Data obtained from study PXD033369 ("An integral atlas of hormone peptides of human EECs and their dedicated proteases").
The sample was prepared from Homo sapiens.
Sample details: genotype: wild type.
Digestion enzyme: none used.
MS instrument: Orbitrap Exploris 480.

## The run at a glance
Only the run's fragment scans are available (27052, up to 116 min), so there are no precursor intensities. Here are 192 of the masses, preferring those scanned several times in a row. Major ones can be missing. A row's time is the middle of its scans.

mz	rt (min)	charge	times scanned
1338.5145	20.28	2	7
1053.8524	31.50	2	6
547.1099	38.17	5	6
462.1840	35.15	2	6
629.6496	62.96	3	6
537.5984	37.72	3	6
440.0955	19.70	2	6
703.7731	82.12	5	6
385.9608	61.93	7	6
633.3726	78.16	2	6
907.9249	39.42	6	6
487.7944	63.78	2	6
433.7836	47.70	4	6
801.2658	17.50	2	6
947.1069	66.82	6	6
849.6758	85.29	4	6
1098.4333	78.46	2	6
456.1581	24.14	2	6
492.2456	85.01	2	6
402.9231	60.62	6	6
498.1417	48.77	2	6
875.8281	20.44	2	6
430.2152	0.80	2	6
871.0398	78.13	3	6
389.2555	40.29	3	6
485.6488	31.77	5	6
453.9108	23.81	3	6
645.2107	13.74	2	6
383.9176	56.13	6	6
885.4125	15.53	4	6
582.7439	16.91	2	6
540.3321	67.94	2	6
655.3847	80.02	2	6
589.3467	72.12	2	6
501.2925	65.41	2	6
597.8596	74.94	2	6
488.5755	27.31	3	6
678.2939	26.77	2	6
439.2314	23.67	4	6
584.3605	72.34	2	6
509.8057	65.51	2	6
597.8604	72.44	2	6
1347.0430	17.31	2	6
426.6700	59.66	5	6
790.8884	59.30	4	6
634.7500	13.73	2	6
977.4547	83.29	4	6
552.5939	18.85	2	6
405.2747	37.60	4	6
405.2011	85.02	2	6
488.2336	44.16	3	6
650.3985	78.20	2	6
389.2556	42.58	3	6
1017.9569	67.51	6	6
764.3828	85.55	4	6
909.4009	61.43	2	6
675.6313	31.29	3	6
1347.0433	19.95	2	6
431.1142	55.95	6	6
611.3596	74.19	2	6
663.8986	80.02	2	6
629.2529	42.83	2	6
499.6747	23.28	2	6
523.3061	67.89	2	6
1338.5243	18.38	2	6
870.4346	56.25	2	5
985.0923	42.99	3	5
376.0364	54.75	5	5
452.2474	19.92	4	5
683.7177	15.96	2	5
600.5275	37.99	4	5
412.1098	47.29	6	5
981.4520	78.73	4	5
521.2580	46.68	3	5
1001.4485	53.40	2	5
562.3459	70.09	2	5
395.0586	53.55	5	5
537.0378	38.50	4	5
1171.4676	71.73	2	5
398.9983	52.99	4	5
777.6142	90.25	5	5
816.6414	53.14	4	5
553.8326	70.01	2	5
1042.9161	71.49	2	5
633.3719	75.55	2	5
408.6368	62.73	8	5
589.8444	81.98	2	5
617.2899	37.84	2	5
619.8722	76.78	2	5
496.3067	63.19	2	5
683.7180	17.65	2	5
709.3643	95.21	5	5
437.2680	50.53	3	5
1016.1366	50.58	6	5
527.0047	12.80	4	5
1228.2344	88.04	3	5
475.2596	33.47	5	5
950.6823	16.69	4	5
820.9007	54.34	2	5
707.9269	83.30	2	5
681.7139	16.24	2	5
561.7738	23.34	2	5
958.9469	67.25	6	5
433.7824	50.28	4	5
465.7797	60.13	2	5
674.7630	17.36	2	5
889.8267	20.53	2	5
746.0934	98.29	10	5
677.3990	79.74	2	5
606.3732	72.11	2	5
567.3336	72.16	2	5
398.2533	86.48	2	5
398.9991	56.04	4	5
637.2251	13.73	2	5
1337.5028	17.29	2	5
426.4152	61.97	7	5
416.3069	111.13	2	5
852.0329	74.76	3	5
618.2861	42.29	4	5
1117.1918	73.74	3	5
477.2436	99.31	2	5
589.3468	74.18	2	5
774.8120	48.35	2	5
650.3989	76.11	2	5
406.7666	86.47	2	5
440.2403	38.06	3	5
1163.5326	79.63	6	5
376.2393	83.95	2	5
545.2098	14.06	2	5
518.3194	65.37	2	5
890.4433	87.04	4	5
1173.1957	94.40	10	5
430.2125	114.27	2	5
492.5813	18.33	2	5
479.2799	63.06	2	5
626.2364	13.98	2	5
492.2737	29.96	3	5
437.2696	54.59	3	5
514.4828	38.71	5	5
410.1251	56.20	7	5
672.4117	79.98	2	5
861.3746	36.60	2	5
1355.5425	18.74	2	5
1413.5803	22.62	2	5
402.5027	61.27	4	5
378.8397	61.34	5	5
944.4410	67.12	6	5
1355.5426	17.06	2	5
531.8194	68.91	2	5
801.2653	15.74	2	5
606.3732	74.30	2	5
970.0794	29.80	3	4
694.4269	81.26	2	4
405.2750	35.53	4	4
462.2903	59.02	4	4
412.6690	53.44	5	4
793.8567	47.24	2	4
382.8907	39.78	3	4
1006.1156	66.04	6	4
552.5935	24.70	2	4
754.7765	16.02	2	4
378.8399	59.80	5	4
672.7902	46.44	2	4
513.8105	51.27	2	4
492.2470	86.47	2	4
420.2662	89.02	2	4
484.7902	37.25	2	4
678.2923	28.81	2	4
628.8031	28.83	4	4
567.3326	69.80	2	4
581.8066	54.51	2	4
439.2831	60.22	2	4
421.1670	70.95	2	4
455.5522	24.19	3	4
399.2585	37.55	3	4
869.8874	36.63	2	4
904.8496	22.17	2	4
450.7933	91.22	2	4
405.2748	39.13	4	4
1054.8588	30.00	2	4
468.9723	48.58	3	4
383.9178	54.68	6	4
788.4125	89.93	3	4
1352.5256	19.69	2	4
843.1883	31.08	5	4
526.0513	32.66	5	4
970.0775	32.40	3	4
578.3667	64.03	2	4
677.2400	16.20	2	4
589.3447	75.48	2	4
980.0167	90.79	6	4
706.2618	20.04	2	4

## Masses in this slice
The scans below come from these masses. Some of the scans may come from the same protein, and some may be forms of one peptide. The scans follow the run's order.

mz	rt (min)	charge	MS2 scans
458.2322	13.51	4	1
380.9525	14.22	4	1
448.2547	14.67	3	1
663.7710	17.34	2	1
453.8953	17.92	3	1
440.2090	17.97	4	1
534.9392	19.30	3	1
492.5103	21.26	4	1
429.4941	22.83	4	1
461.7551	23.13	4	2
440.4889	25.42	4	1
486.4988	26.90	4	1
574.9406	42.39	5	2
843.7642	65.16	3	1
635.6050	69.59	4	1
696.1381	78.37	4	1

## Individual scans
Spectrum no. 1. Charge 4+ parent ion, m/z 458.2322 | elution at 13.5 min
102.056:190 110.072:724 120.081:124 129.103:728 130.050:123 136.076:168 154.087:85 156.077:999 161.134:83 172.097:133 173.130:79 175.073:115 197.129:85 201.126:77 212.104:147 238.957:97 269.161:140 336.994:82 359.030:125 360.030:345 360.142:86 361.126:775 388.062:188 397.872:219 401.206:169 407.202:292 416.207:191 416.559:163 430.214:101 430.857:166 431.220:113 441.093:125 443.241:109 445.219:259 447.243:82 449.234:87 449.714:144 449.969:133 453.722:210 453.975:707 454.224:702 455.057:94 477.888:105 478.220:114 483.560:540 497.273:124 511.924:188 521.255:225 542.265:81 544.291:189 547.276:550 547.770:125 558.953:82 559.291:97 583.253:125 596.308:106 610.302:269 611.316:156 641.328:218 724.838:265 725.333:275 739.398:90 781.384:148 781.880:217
Rank 1: [-17.0265]-QARDENKRTHNDIIH, probability 90%
Explained peaks:
y1: 156.077
Imm-H: 110.072
parent-NH3(4+): 453.975
parent-NH3(4+) M+1: 454.224
b12(3+): 483.560
b10(3+): 407.202
b12(2+) M+1: 725.333
b10(2+): 610.302
b12(2+): 724.838
b11(3+): 445.219
b13(3+): 521.255
b13(2+) M+1: 781.880
y7-H2O(2+): 416.207
Imm-E: 102.056
y10(3+): 416.559
y5: 611.316
b13(2+): 781.384
y2: 269.161
b5: 583.253
y4: 497.273
b14(3+) M+1: 559.291
b14(3+): 558.953

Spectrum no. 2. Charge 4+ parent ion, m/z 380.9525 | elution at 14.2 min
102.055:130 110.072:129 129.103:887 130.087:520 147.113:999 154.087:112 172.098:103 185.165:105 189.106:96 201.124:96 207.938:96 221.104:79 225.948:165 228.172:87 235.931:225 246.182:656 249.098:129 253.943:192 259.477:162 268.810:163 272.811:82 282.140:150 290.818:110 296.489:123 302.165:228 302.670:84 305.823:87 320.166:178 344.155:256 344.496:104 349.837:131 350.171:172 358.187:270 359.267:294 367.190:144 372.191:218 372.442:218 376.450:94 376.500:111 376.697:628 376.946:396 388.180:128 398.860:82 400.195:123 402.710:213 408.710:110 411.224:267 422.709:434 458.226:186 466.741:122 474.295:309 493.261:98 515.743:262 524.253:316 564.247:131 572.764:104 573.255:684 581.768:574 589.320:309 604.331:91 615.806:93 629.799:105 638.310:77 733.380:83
Rank 1: [-17.0265]-QHRAKEAQDDLVK, probability 99%
Explained peaks:
y1: 147.113
y1-H2O: 129.103
b10-NH3(2+): 573.255
y2: 246.182
parent-NH3(4+): 376.697
b10(2+): 581.768
y1-NH3: 130.087
parent-NH3(4+) M+1: 376.946
b9(2+): 524.253
y5: 589.320
y4: 474.295
y3: 359.267
b6-H2O(2+): 358.187
b9-NH3(2+): 515.743
b7(2+): 402.710
b4-H2O: 458.226
b9(3+) M+1: 350.171
b7(3+): 268.810
b6(2+): 367.190
b9(3+): 349.837
Imm-E: 102.055
Imm-H: 110.072
b2: 249.098
b10(3+): 388.180
b8(2+): 466.741
b11-NH3(2+): 629.799
b10-H2O(2+): 572.764
parent-H2O(4+): 376.450
b5: 604.331
y2-H2O: 228.172
b5(2+): 302.670
b6: 733.380
a2: 221.104
b11(2+): 638.310

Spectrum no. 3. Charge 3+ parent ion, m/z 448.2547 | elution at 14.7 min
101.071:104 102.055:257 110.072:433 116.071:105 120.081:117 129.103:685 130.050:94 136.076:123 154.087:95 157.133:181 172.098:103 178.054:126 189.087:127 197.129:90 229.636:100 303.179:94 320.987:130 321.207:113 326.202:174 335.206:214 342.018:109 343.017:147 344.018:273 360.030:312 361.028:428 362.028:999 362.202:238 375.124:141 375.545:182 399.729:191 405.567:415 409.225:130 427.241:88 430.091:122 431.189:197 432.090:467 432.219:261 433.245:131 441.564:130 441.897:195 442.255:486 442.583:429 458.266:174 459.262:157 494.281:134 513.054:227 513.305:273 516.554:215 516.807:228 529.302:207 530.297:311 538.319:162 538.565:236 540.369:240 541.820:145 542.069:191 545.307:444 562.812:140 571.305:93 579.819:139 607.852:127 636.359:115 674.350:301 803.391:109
Rank 1: ALRAKEELERQ, probability 99%
Explained peaks:
parent-H2O(3+): 442.255
y4: 545.307
parent-NH3(3+): 442.583
y5: 674.350
y3: 432.219
Imm-E: 102.055
b5: 540.369
b6(2+): 335.206
b7(2+): 399.729
a2: 157.133
b6-H2O(2+): 326.202
y9(2+): 579.819
y10(2+): 636.359
y6: 803.391
Imm-Q: 101.071
y1-NH3: 130.050
y2: 303.179
y9-NH3(2+): 571.305

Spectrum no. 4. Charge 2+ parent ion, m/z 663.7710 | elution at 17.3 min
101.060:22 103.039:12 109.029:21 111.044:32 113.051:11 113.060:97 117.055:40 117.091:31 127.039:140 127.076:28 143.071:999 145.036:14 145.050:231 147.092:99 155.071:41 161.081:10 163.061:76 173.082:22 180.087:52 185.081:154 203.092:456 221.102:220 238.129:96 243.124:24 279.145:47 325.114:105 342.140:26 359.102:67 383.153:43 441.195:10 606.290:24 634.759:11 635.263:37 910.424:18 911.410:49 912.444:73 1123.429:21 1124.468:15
Rank 1: no confident match

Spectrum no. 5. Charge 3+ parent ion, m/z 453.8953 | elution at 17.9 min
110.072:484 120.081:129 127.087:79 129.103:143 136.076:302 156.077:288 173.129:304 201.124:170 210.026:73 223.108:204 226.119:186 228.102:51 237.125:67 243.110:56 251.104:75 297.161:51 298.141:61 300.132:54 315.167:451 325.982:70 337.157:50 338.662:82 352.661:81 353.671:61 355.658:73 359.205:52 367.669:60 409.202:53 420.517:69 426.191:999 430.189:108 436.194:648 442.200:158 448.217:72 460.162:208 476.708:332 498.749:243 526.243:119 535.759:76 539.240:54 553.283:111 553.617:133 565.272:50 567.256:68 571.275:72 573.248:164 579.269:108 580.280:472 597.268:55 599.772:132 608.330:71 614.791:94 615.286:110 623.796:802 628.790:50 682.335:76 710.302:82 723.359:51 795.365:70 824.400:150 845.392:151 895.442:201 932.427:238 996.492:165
Rank 1: LSYTATDRHPQA, probability 99%
Explained peaks:
y11(2+): 623.796
Imm-H: 110.072
y10(2+): 580.280
y3: 315.167
a2: 173.129
Imm-Y: 136.076
y9(2+): 498.749
internal SY-CO: 223.108
y8: 895.442
internal PQ: 226.119
b2: 201.124
y9: 996.492
y7: 824.400
y11-NH3(2+): 615.286
y11-H2O(2+): 614.791
internal SY: 251.104
y10-H2O(2+): 571.275
y5: 608.330
y6-NH3(2+): 353.671
y3-NH3: 298.141
y6: 723.359

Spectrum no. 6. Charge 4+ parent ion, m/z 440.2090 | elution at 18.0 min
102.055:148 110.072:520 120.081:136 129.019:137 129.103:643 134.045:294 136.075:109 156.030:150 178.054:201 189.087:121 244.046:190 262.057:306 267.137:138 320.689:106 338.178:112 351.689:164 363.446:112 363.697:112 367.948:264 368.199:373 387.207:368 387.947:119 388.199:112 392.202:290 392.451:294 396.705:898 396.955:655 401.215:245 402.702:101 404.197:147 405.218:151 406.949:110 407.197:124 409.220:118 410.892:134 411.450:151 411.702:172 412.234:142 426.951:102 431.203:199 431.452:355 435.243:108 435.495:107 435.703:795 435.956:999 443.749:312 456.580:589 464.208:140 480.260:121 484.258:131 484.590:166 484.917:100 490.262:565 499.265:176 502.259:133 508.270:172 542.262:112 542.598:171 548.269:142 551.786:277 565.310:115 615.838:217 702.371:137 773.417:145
Rank 1: unknown

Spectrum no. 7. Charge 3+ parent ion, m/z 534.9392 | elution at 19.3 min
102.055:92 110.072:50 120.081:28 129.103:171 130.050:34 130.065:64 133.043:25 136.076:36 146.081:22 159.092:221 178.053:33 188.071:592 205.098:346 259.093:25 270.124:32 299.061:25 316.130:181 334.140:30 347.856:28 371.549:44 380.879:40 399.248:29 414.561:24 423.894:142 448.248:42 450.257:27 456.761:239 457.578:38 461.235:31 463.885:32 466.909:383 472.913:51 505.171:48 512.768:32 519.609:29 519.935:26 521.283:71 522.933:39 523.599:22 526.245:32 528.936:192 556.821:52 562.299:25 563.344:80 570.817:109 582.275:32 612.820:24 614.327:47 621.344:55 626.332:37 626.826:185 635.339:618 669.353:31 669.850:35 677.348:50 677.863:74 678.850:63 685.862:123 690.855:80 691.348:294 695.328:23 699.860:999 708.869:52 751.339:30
Rank 1: ARRRKEDEVEEW, probability 98%
Explained peaks:
b11(2+): 699.860
b10(2+): 635.339
y1: 205.098
b11-NH3(2+): 691.348
b7(2+): 456.761
Imm-W: 159.092
parent-H2O(3+): 528.936
b10-NH3(2+): 626.826
y2-H2O: 316.130
b9(2+): 570.817
Imm-E: 102.055
b11-H2O(2+): 690.855
b8(2+): 521.283
b7-NH3(2+): 448.248
b10-H2O(2+): 626.332
b8-NH3(2+): 512.768
y2: 334.140
b6(2+): 399.248
b9-NH3(2+): 562.299
internal EE: 259.093

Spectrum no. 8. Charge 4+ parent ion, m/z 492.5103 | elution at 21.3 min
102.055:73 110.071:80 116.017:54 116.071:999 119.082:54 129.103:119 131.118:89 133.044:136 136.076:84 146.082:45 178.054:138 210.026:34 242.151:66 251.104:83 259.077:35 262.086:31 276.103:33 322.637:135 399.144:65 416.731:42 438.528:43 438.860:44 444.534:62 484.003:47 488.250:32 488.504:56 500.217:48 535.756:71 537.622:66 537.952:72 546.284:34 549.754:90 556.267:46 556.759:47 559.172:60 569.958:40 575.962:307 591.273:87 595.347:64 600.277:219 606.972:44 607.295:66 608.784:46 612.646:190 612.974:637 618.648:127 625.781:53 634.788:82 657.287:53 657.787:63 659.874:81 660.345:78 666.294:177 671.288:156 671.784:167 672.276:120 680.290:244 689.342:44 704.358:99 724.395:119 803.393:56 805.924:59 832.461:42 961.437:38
Rank 1: LQDYEEKTKKAERELS, probability 99%
Explained peaks:
y14(3+): 575.962
y15(3+): 618.648
y12(2+): 724.395
y6: 704.358
Imm-Y: 136.076
y11(2+): 659.874
Imm-E: 102.055
y13(3+) M+1: 537.952
b2: 242.151
y13(3+): 537.622
y10(2+): 595.347
y13(2+): 805.924
parent-NH3(4+) M+1: 488.504
y7: 832.461
y7(2+): 416.731
parent-NH3(4+): 488.250

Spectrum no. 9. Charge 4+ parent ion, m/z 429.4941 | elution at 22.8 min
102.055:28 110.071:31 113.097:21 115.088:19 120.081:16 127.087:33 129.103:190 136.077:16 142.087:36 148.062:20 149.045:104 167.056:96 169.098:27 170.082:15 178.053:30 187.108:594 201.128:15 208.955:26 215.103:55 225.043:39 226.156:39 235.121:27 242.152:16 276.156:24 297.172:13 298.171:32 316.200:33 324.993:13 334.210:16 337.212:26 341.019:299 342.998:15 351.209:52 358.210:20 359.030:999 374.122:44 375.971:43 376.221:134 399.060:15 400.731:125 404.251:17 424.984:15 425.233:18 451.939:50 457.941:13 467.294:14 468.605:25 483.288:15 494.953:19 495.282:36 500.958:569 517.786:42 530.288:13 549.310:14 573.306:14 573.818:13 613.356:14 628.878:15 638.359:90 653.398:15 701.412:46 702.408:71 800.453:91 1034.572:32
Rank 1: DVPKLQPHPGLEKKE, probability 99%
Explained peaks:
a2: 187.108
y13(3+): 500.958
y7(2+): 400.731
y7: 800.453
y11(2+): 638.359
y12(2+): 702.408
b2: 215.103
internal PKLQPH: 701.412
y13(4+): 375.971
y9(2+): 517.786
y9: 1034.572
Imm-H: 110.071
Imm-E: 102.055
y12(3+): 468.605
y2: 276.156
y1: 148.062
parent-NH3(4+): 425.233
y3: 404.251
internal PGLEKK: 653.398
y10-NH3(2+): 573.306

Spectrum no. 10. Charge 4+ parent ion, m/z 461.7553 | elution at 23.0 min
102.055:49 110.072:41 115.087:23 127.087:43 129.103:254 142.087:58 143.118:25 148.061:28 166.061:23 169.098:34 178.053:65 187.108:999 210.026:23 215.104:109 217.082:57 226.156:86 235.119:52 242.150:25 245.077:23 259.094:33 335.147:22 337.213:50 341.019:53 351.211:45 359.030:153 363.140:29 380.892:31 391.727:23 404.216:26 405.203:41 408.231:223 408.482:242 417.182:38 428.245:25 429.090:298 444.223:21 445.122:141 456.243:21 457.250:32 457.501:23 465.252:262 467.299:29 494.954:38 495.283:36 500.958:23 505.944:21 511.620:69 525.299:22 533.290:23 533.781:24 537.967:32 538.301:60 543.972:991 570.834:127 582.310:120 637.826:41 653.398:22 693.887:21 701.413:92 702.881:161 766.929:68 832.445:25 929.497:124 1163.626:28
Relative to scan 9, the neutral mass is about 129.04 Da heavier. Recurring here: scan 9's b2 and y1. Moved by the same mass, divided by the ion's charge: scan 9's y2 to 405.203 (y3 here), y3 to 533.290 (y4 here), y7 to 929.497 (y8 here), y7(2+) to 465.252 (y8(2+) here), y9(2+) to 582.310 (y10(2+) here).
Rank 1: DVPKLQPHPGLEKKEE, probability 99%
Explained peaks:
a2: 187.108
y14(3+): 543.972
y8(2+): 465.252
y14(4+) M+1: 408.482
y14(4+): 408.231
y12(2+): 702.881
y8: 929.497
y10(2+): 582.310
b2: 215.104
internal PKLQPH: 701.413
internal PK: 226.156
y13(3+): 511.620
y13(2+): 766.929
internal PH: 235.119
Imm-E: 102.055
y11-NH3(2+): 637.826
y3: 405.203
Imm-H: 110.072
y2-H2O: 259.094
parent-H2O(4+): 457.250
internal PKLQ: 467.299
y1: 148.061
y7: 832.445
internal LQ: 242.150
y9(2+): 533.781
y4: 533.290
parent-NH3(4+): 457.501
internal PGLEKK: 653.398
y8-H2O(2+): 456.243

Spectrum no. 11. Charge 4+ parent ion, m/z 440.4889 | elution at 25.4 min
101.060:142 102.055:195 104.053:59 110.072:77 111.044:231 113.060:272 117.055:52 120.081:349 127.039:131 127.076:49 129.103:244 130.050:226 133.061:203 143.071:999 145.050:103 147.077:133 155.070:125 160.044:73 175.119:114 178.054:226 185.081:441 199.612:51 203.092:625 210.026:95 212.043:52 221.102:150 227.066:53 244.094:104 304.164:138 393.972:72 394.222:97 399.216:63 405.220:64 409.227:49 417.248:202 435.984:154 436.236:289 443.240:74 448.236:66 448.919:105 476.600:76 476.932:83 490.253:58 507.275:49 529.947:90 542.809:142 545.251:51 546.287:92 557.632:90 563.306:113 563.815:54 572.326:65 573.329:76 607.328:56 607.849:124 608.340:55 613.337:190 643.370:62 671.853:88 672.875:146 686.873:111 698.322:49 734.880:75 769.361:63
Rank 1: ADRMAALRAKEELER, probability 99%
Explained peaks:
parent-NH3(4+): 436.236
y3: 417.248
Imm-E: 102.055
parent-H2O(4+): 435.984
b10(2+): 542.809
y2: 304.164
y10(2+): 607.849
y1: 175.119
y14(3+): 563.306
y13(4+) M+1: 394.222
y4: 546.287
b12(2+): 671.853
b8(2+): 443.240
y13(4+): 393.972
b12(3+): 448.236
y9(2+): 572.326
b11(3+): 405.220
y11(2+): 643.370
Imm-M: 104.053
b11(2+): 607.328
y9-NH3(2+): 563.815
b5: 545.251
y8-NH3(2+): 507.275

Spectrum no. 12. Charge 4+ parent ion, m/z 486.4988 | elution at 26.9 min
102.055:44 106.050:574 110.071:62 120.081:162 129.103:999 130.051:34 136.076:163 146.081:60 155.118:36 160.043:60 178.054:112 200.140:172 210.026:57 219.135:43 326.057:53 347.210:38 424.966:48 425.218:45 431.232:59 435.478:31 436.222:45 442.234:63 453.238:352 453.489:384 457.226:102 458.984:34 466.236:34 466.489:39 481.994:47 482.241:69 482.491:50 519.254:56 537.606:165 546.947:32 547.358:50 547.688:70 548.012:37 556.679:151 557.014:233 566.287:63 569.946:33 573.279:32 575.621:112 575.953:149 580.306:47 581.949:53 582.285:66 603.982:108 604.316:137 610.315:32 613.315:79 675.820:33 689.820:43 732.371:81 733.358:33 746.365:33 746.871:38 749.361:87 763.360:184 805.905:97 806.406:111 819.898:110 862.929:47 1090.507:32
Rank 1: AKFGDYNKEVHKSGYLS, probability 90%
Explained peaks:
y1: 106.050
b2: 200.140
Imm-Y: 136.076
Imm-F: 120.081
b15(3+) M+1: 575.953
b15(3+): 575.621
b16(3+): 613.315
parent-NH3(4+): 482.241
y15(3+) M+1: 582.285
Imm-H: 110.071
b5: 519.254
y15(3+): 581.949
parent-NH3(4+) M+1: 482.491
b15(2+): 862.929
parent-H2O(4+): 481.994
internal KSGY: 436.222
Imm-E: 102.055
y2: 219.135
b3: 347.210

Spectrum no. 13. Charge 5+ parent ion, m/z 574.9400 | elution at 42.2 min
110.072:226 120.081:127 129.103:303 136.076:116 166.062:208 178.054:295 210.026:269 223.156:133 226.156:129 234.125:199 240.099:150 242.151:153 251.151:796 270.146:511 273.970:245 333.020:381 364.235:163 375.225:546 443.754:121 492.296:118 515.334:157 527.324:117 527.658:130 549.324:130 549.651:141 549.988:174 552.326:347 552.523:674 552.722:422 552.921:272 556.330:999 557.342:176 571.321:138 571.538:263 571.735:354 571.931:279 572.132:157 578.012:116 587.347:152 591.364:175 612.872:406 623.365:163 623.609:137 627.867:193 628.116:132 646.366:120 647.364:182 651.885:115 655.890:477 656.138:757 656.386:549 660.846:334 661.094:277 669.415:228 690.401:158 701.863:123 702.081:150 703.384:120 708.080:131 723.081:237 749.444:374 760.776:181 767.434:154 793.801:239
Rank 1: LHLQVLSTRNENKLLPKHPHLVRQ, probability 99%
Explained peaks:
y9(2+): 556.330
b2: 251.151
y23(5+) M+1: 552.523
y6(2+): 375.225
y23(5+) M+2: 552.722
y10(2+): 612.872
y6: 749.444
parent-NH3(5+) M+1: 571.735
y23(5+): 552.326
parent-NH3(5+) M+2: 571.931
y23(5+) M+3: 552.921
parent-NH3(5+): 571.538
y20(3+): 793.801
y18(3+): 723.081
y11(2+): 669.415
Imm-H: 110.072
y19(3+): 760.776
b5: 591.364
b14(3+) M+1: 549.988
b3: 364.235
y4: 515.334
parent-NH3(5+) M+3: 572.132
b13(2+): 767.434
b15(3+): 587.347
b14(3+): 549.651
a2: 223.156
b18(3+): 708.080
y13(3+) M+1: 527.658
y7(2+): 443.754
b12(2+): 703.384
b11(2+): 646.366
b4: 492.296
y13(3+): 527.324

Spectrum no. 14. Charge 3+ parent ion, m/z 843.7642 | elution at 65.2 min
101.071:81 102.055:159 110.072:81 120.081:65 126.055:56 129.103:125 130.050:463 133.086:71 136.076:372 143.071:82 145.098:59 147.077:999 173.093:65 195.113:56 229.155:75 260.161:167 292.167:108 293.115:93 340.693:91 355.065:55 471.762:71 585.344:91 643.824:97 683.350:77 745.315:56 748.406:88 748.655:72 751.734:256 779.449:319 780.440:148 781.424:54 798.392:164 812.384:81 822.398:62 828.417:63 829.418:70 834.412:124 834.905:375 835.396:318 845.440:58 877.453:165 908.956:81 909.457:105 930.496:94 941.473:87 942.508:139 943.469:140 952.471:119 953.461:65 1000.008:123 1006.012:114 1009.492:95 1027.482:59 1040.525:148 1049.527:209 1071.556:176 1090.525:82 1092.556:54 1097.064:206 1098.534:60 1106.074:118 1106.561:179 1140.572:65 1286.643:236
Rank 1: TAPPPPPPPVYEPVSYHVQESLQ, probability 60%
Explained peaks:
y1: 147.077
y1-NH3: 130.050
Imm-Y: 136.076
y11: 1286.643
y2: 260.161
Imm-E: 102.055
internal PPP: 292.167
y11(2+): 643.824
internal PPPPPV: 585.344
y9: 1090.525
Imm-H: 110.072
Imm-Q: 101.071
internal PVSYHV: 683.350
b2: 173.093
a2: 145.098

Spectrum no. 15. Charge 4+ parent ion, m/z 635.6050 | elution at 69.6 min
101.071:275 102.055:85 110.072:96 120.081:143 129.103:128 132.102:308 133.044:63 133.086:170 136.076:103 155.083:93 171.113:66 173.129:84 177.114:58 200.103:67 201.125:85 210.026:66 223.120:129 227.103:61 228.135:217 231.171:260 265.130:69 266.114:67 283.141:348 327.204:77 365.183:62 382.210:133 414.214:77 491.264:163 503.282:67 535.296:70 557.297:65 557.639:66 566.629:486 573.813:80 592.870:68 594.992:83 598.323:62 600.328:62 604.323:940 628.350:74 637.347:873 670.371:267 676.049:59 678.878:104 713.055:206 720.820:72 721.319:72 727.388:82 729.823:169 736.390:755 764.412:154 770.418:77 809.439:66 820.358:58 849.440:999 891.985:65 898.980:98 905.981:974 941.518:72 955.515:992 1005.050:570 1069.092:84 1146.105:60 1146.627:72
Rank 1: LRMVQSKRDIEDPEIVVQATVL, probability 99%
Explained peaks:
b14(2+): 849.440
b16(2+): 955.515
b15(2+): 905.981
b15(3+): 604.323
b16(3+): 637.347
b12(2+): 736.390
b17(2+): 1005.050
b14(3+): 566.629
y1: 132.102
Imm-Q: 101.071
b17(3+): 670.371
y2: 231.171
internal VQ: 228.135
b18(3+): 713.055
b12(3+): 491.264
b11(2+): 678.878
Imm-E: 102.055
internal TV: 201.125
internal TV-CO: 173.129
b12-H2O(2+): 727.388
internal VVQ: 327.204
b20(3+): 770.418
internal QA: 200.103
y21(3+): 809.439
internal PE: 227.103

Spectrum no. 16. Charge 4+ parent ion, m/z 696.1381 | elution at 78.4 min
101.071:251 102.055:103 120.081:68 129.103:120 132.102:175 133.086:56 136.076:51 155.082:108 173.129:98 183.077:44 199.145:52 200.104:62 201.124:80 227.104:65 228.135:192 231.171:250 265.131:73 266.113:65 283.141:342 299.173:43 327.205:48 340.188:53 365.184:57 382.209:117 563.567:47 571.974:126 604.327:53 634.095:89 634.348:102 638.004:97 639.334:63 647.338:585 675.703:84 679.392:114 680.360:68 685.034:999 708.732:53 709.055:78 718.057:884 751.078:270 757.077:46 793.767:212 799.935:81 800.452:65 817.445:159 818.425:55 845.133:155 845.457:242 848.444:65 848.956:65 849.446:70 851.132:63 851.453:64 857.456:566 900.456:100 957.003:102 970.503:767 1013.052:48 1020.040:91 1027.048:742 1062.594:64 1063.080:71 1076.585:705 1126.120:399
Against scan 15, this peptide measures about 242.13 Da heavier. Recurring here: that scan's y1 and y2. Moved by the same mass, divided by the ion's charge: scan 15's b11(2+) to 799.935 (b13(2+) here), b12(2+) to 857.456 (b14(2+) here), b12(3+) to 571.974 (b14(3+) here), b14(2+) to 970.503 (b16(2+) here), b14(3+) to 647.338 (b16(3+) here).
Rank 1: LELRMVQSKRDIEDPEIVVQATVL, probability 99%
Explained peaks:
b17(3+): 685.034
b18(3+): 718.057
b16(2+): 970.503
b17(2+): 1027.048
b18(2+): 1076.585
b16(3+): 647.338
b14(2+): 857.456
b19(2+): 1126.120
b19(3+): 751.078
Imm-Q: 101.071
y2: 231.171
b20(3+): 793.767
internal VQ: 228.135
y1: 132.102
b21(3+): 817.445
b14(3+): 571.974
Imm-E: 102.055
internal TV-CO: 173.129
b13(2+): 799.935
internal TV: 201.124
y15(2+): 848.956
b14-H2O(2+): 848.444
internal PE: 227.104
b22(3+): 851.132
internal QA: 200.104
internal PEI: 340.188
b15(3+): 604.327
internal VV: 199.145
internal VVQ: 327.205
internal VQA: 299.173

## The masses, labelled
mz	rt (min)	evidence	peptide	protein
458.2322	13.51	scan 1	[-17.0265]-QARDENKRTHNDIIH	EZR
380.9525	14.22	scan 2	[-17.0265]-QHRAKEAQDDLVK	EZR
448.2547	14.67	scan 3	ALRAKEELERQ	EZR
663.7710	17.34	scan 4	unknown	-
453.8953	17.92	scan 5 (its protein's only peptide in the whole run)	LSYTATDRHPQA	FASN (rests on one peptide)
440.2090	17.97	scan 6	unknown	-
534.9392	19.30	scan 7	ARRRKEDEVEEW	EZR
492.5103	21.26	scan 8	LQDYEEKTKKAERELS	EZR
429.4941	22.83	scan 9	DVPKLQPHPGLEKKE	MLEC
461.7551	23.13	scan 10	DVPKLQPHPGLEKKEE	MLEC
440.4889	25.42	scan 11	ADRMAALRAKEELER	EZR
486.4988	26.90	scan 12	AKFGDYNKEVHKSGYLS	EZR
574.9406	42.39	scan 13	LHLQVLSTRNENKLLPKHPHLVRQ	DSG2
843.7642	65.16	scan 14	TAPPPPPPPVYEPVSYHVQESLQ (uncertain)	EZR, if the peptide is right
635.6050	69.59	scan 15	LRMVQSKRDIEDPEIVVQATVL	PDXK
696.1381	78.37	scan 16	LELRMVQSKRDIEDPEIVVQATVL	PDXK

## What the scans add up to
- Scans 1, 2, 3, 7, 8, 11 and 12: 7 peptides of Ezrin (EZR, P15311). These scans cover residues 132-148, 351-366, 391-406, 434-458 and 540-554 of its 586 residues. Scan 14 may belong here too.
- Scans 9 and 10: 2 peptides of Malectin (MLEC, Q14165). These scans cover residues 217-232 of its 292 residues.
- Scans 15 and 16: 2 peptides of Pyridoxal kinase (PDXK, O00764). These scans cover residues 289-312 of its 312 residues.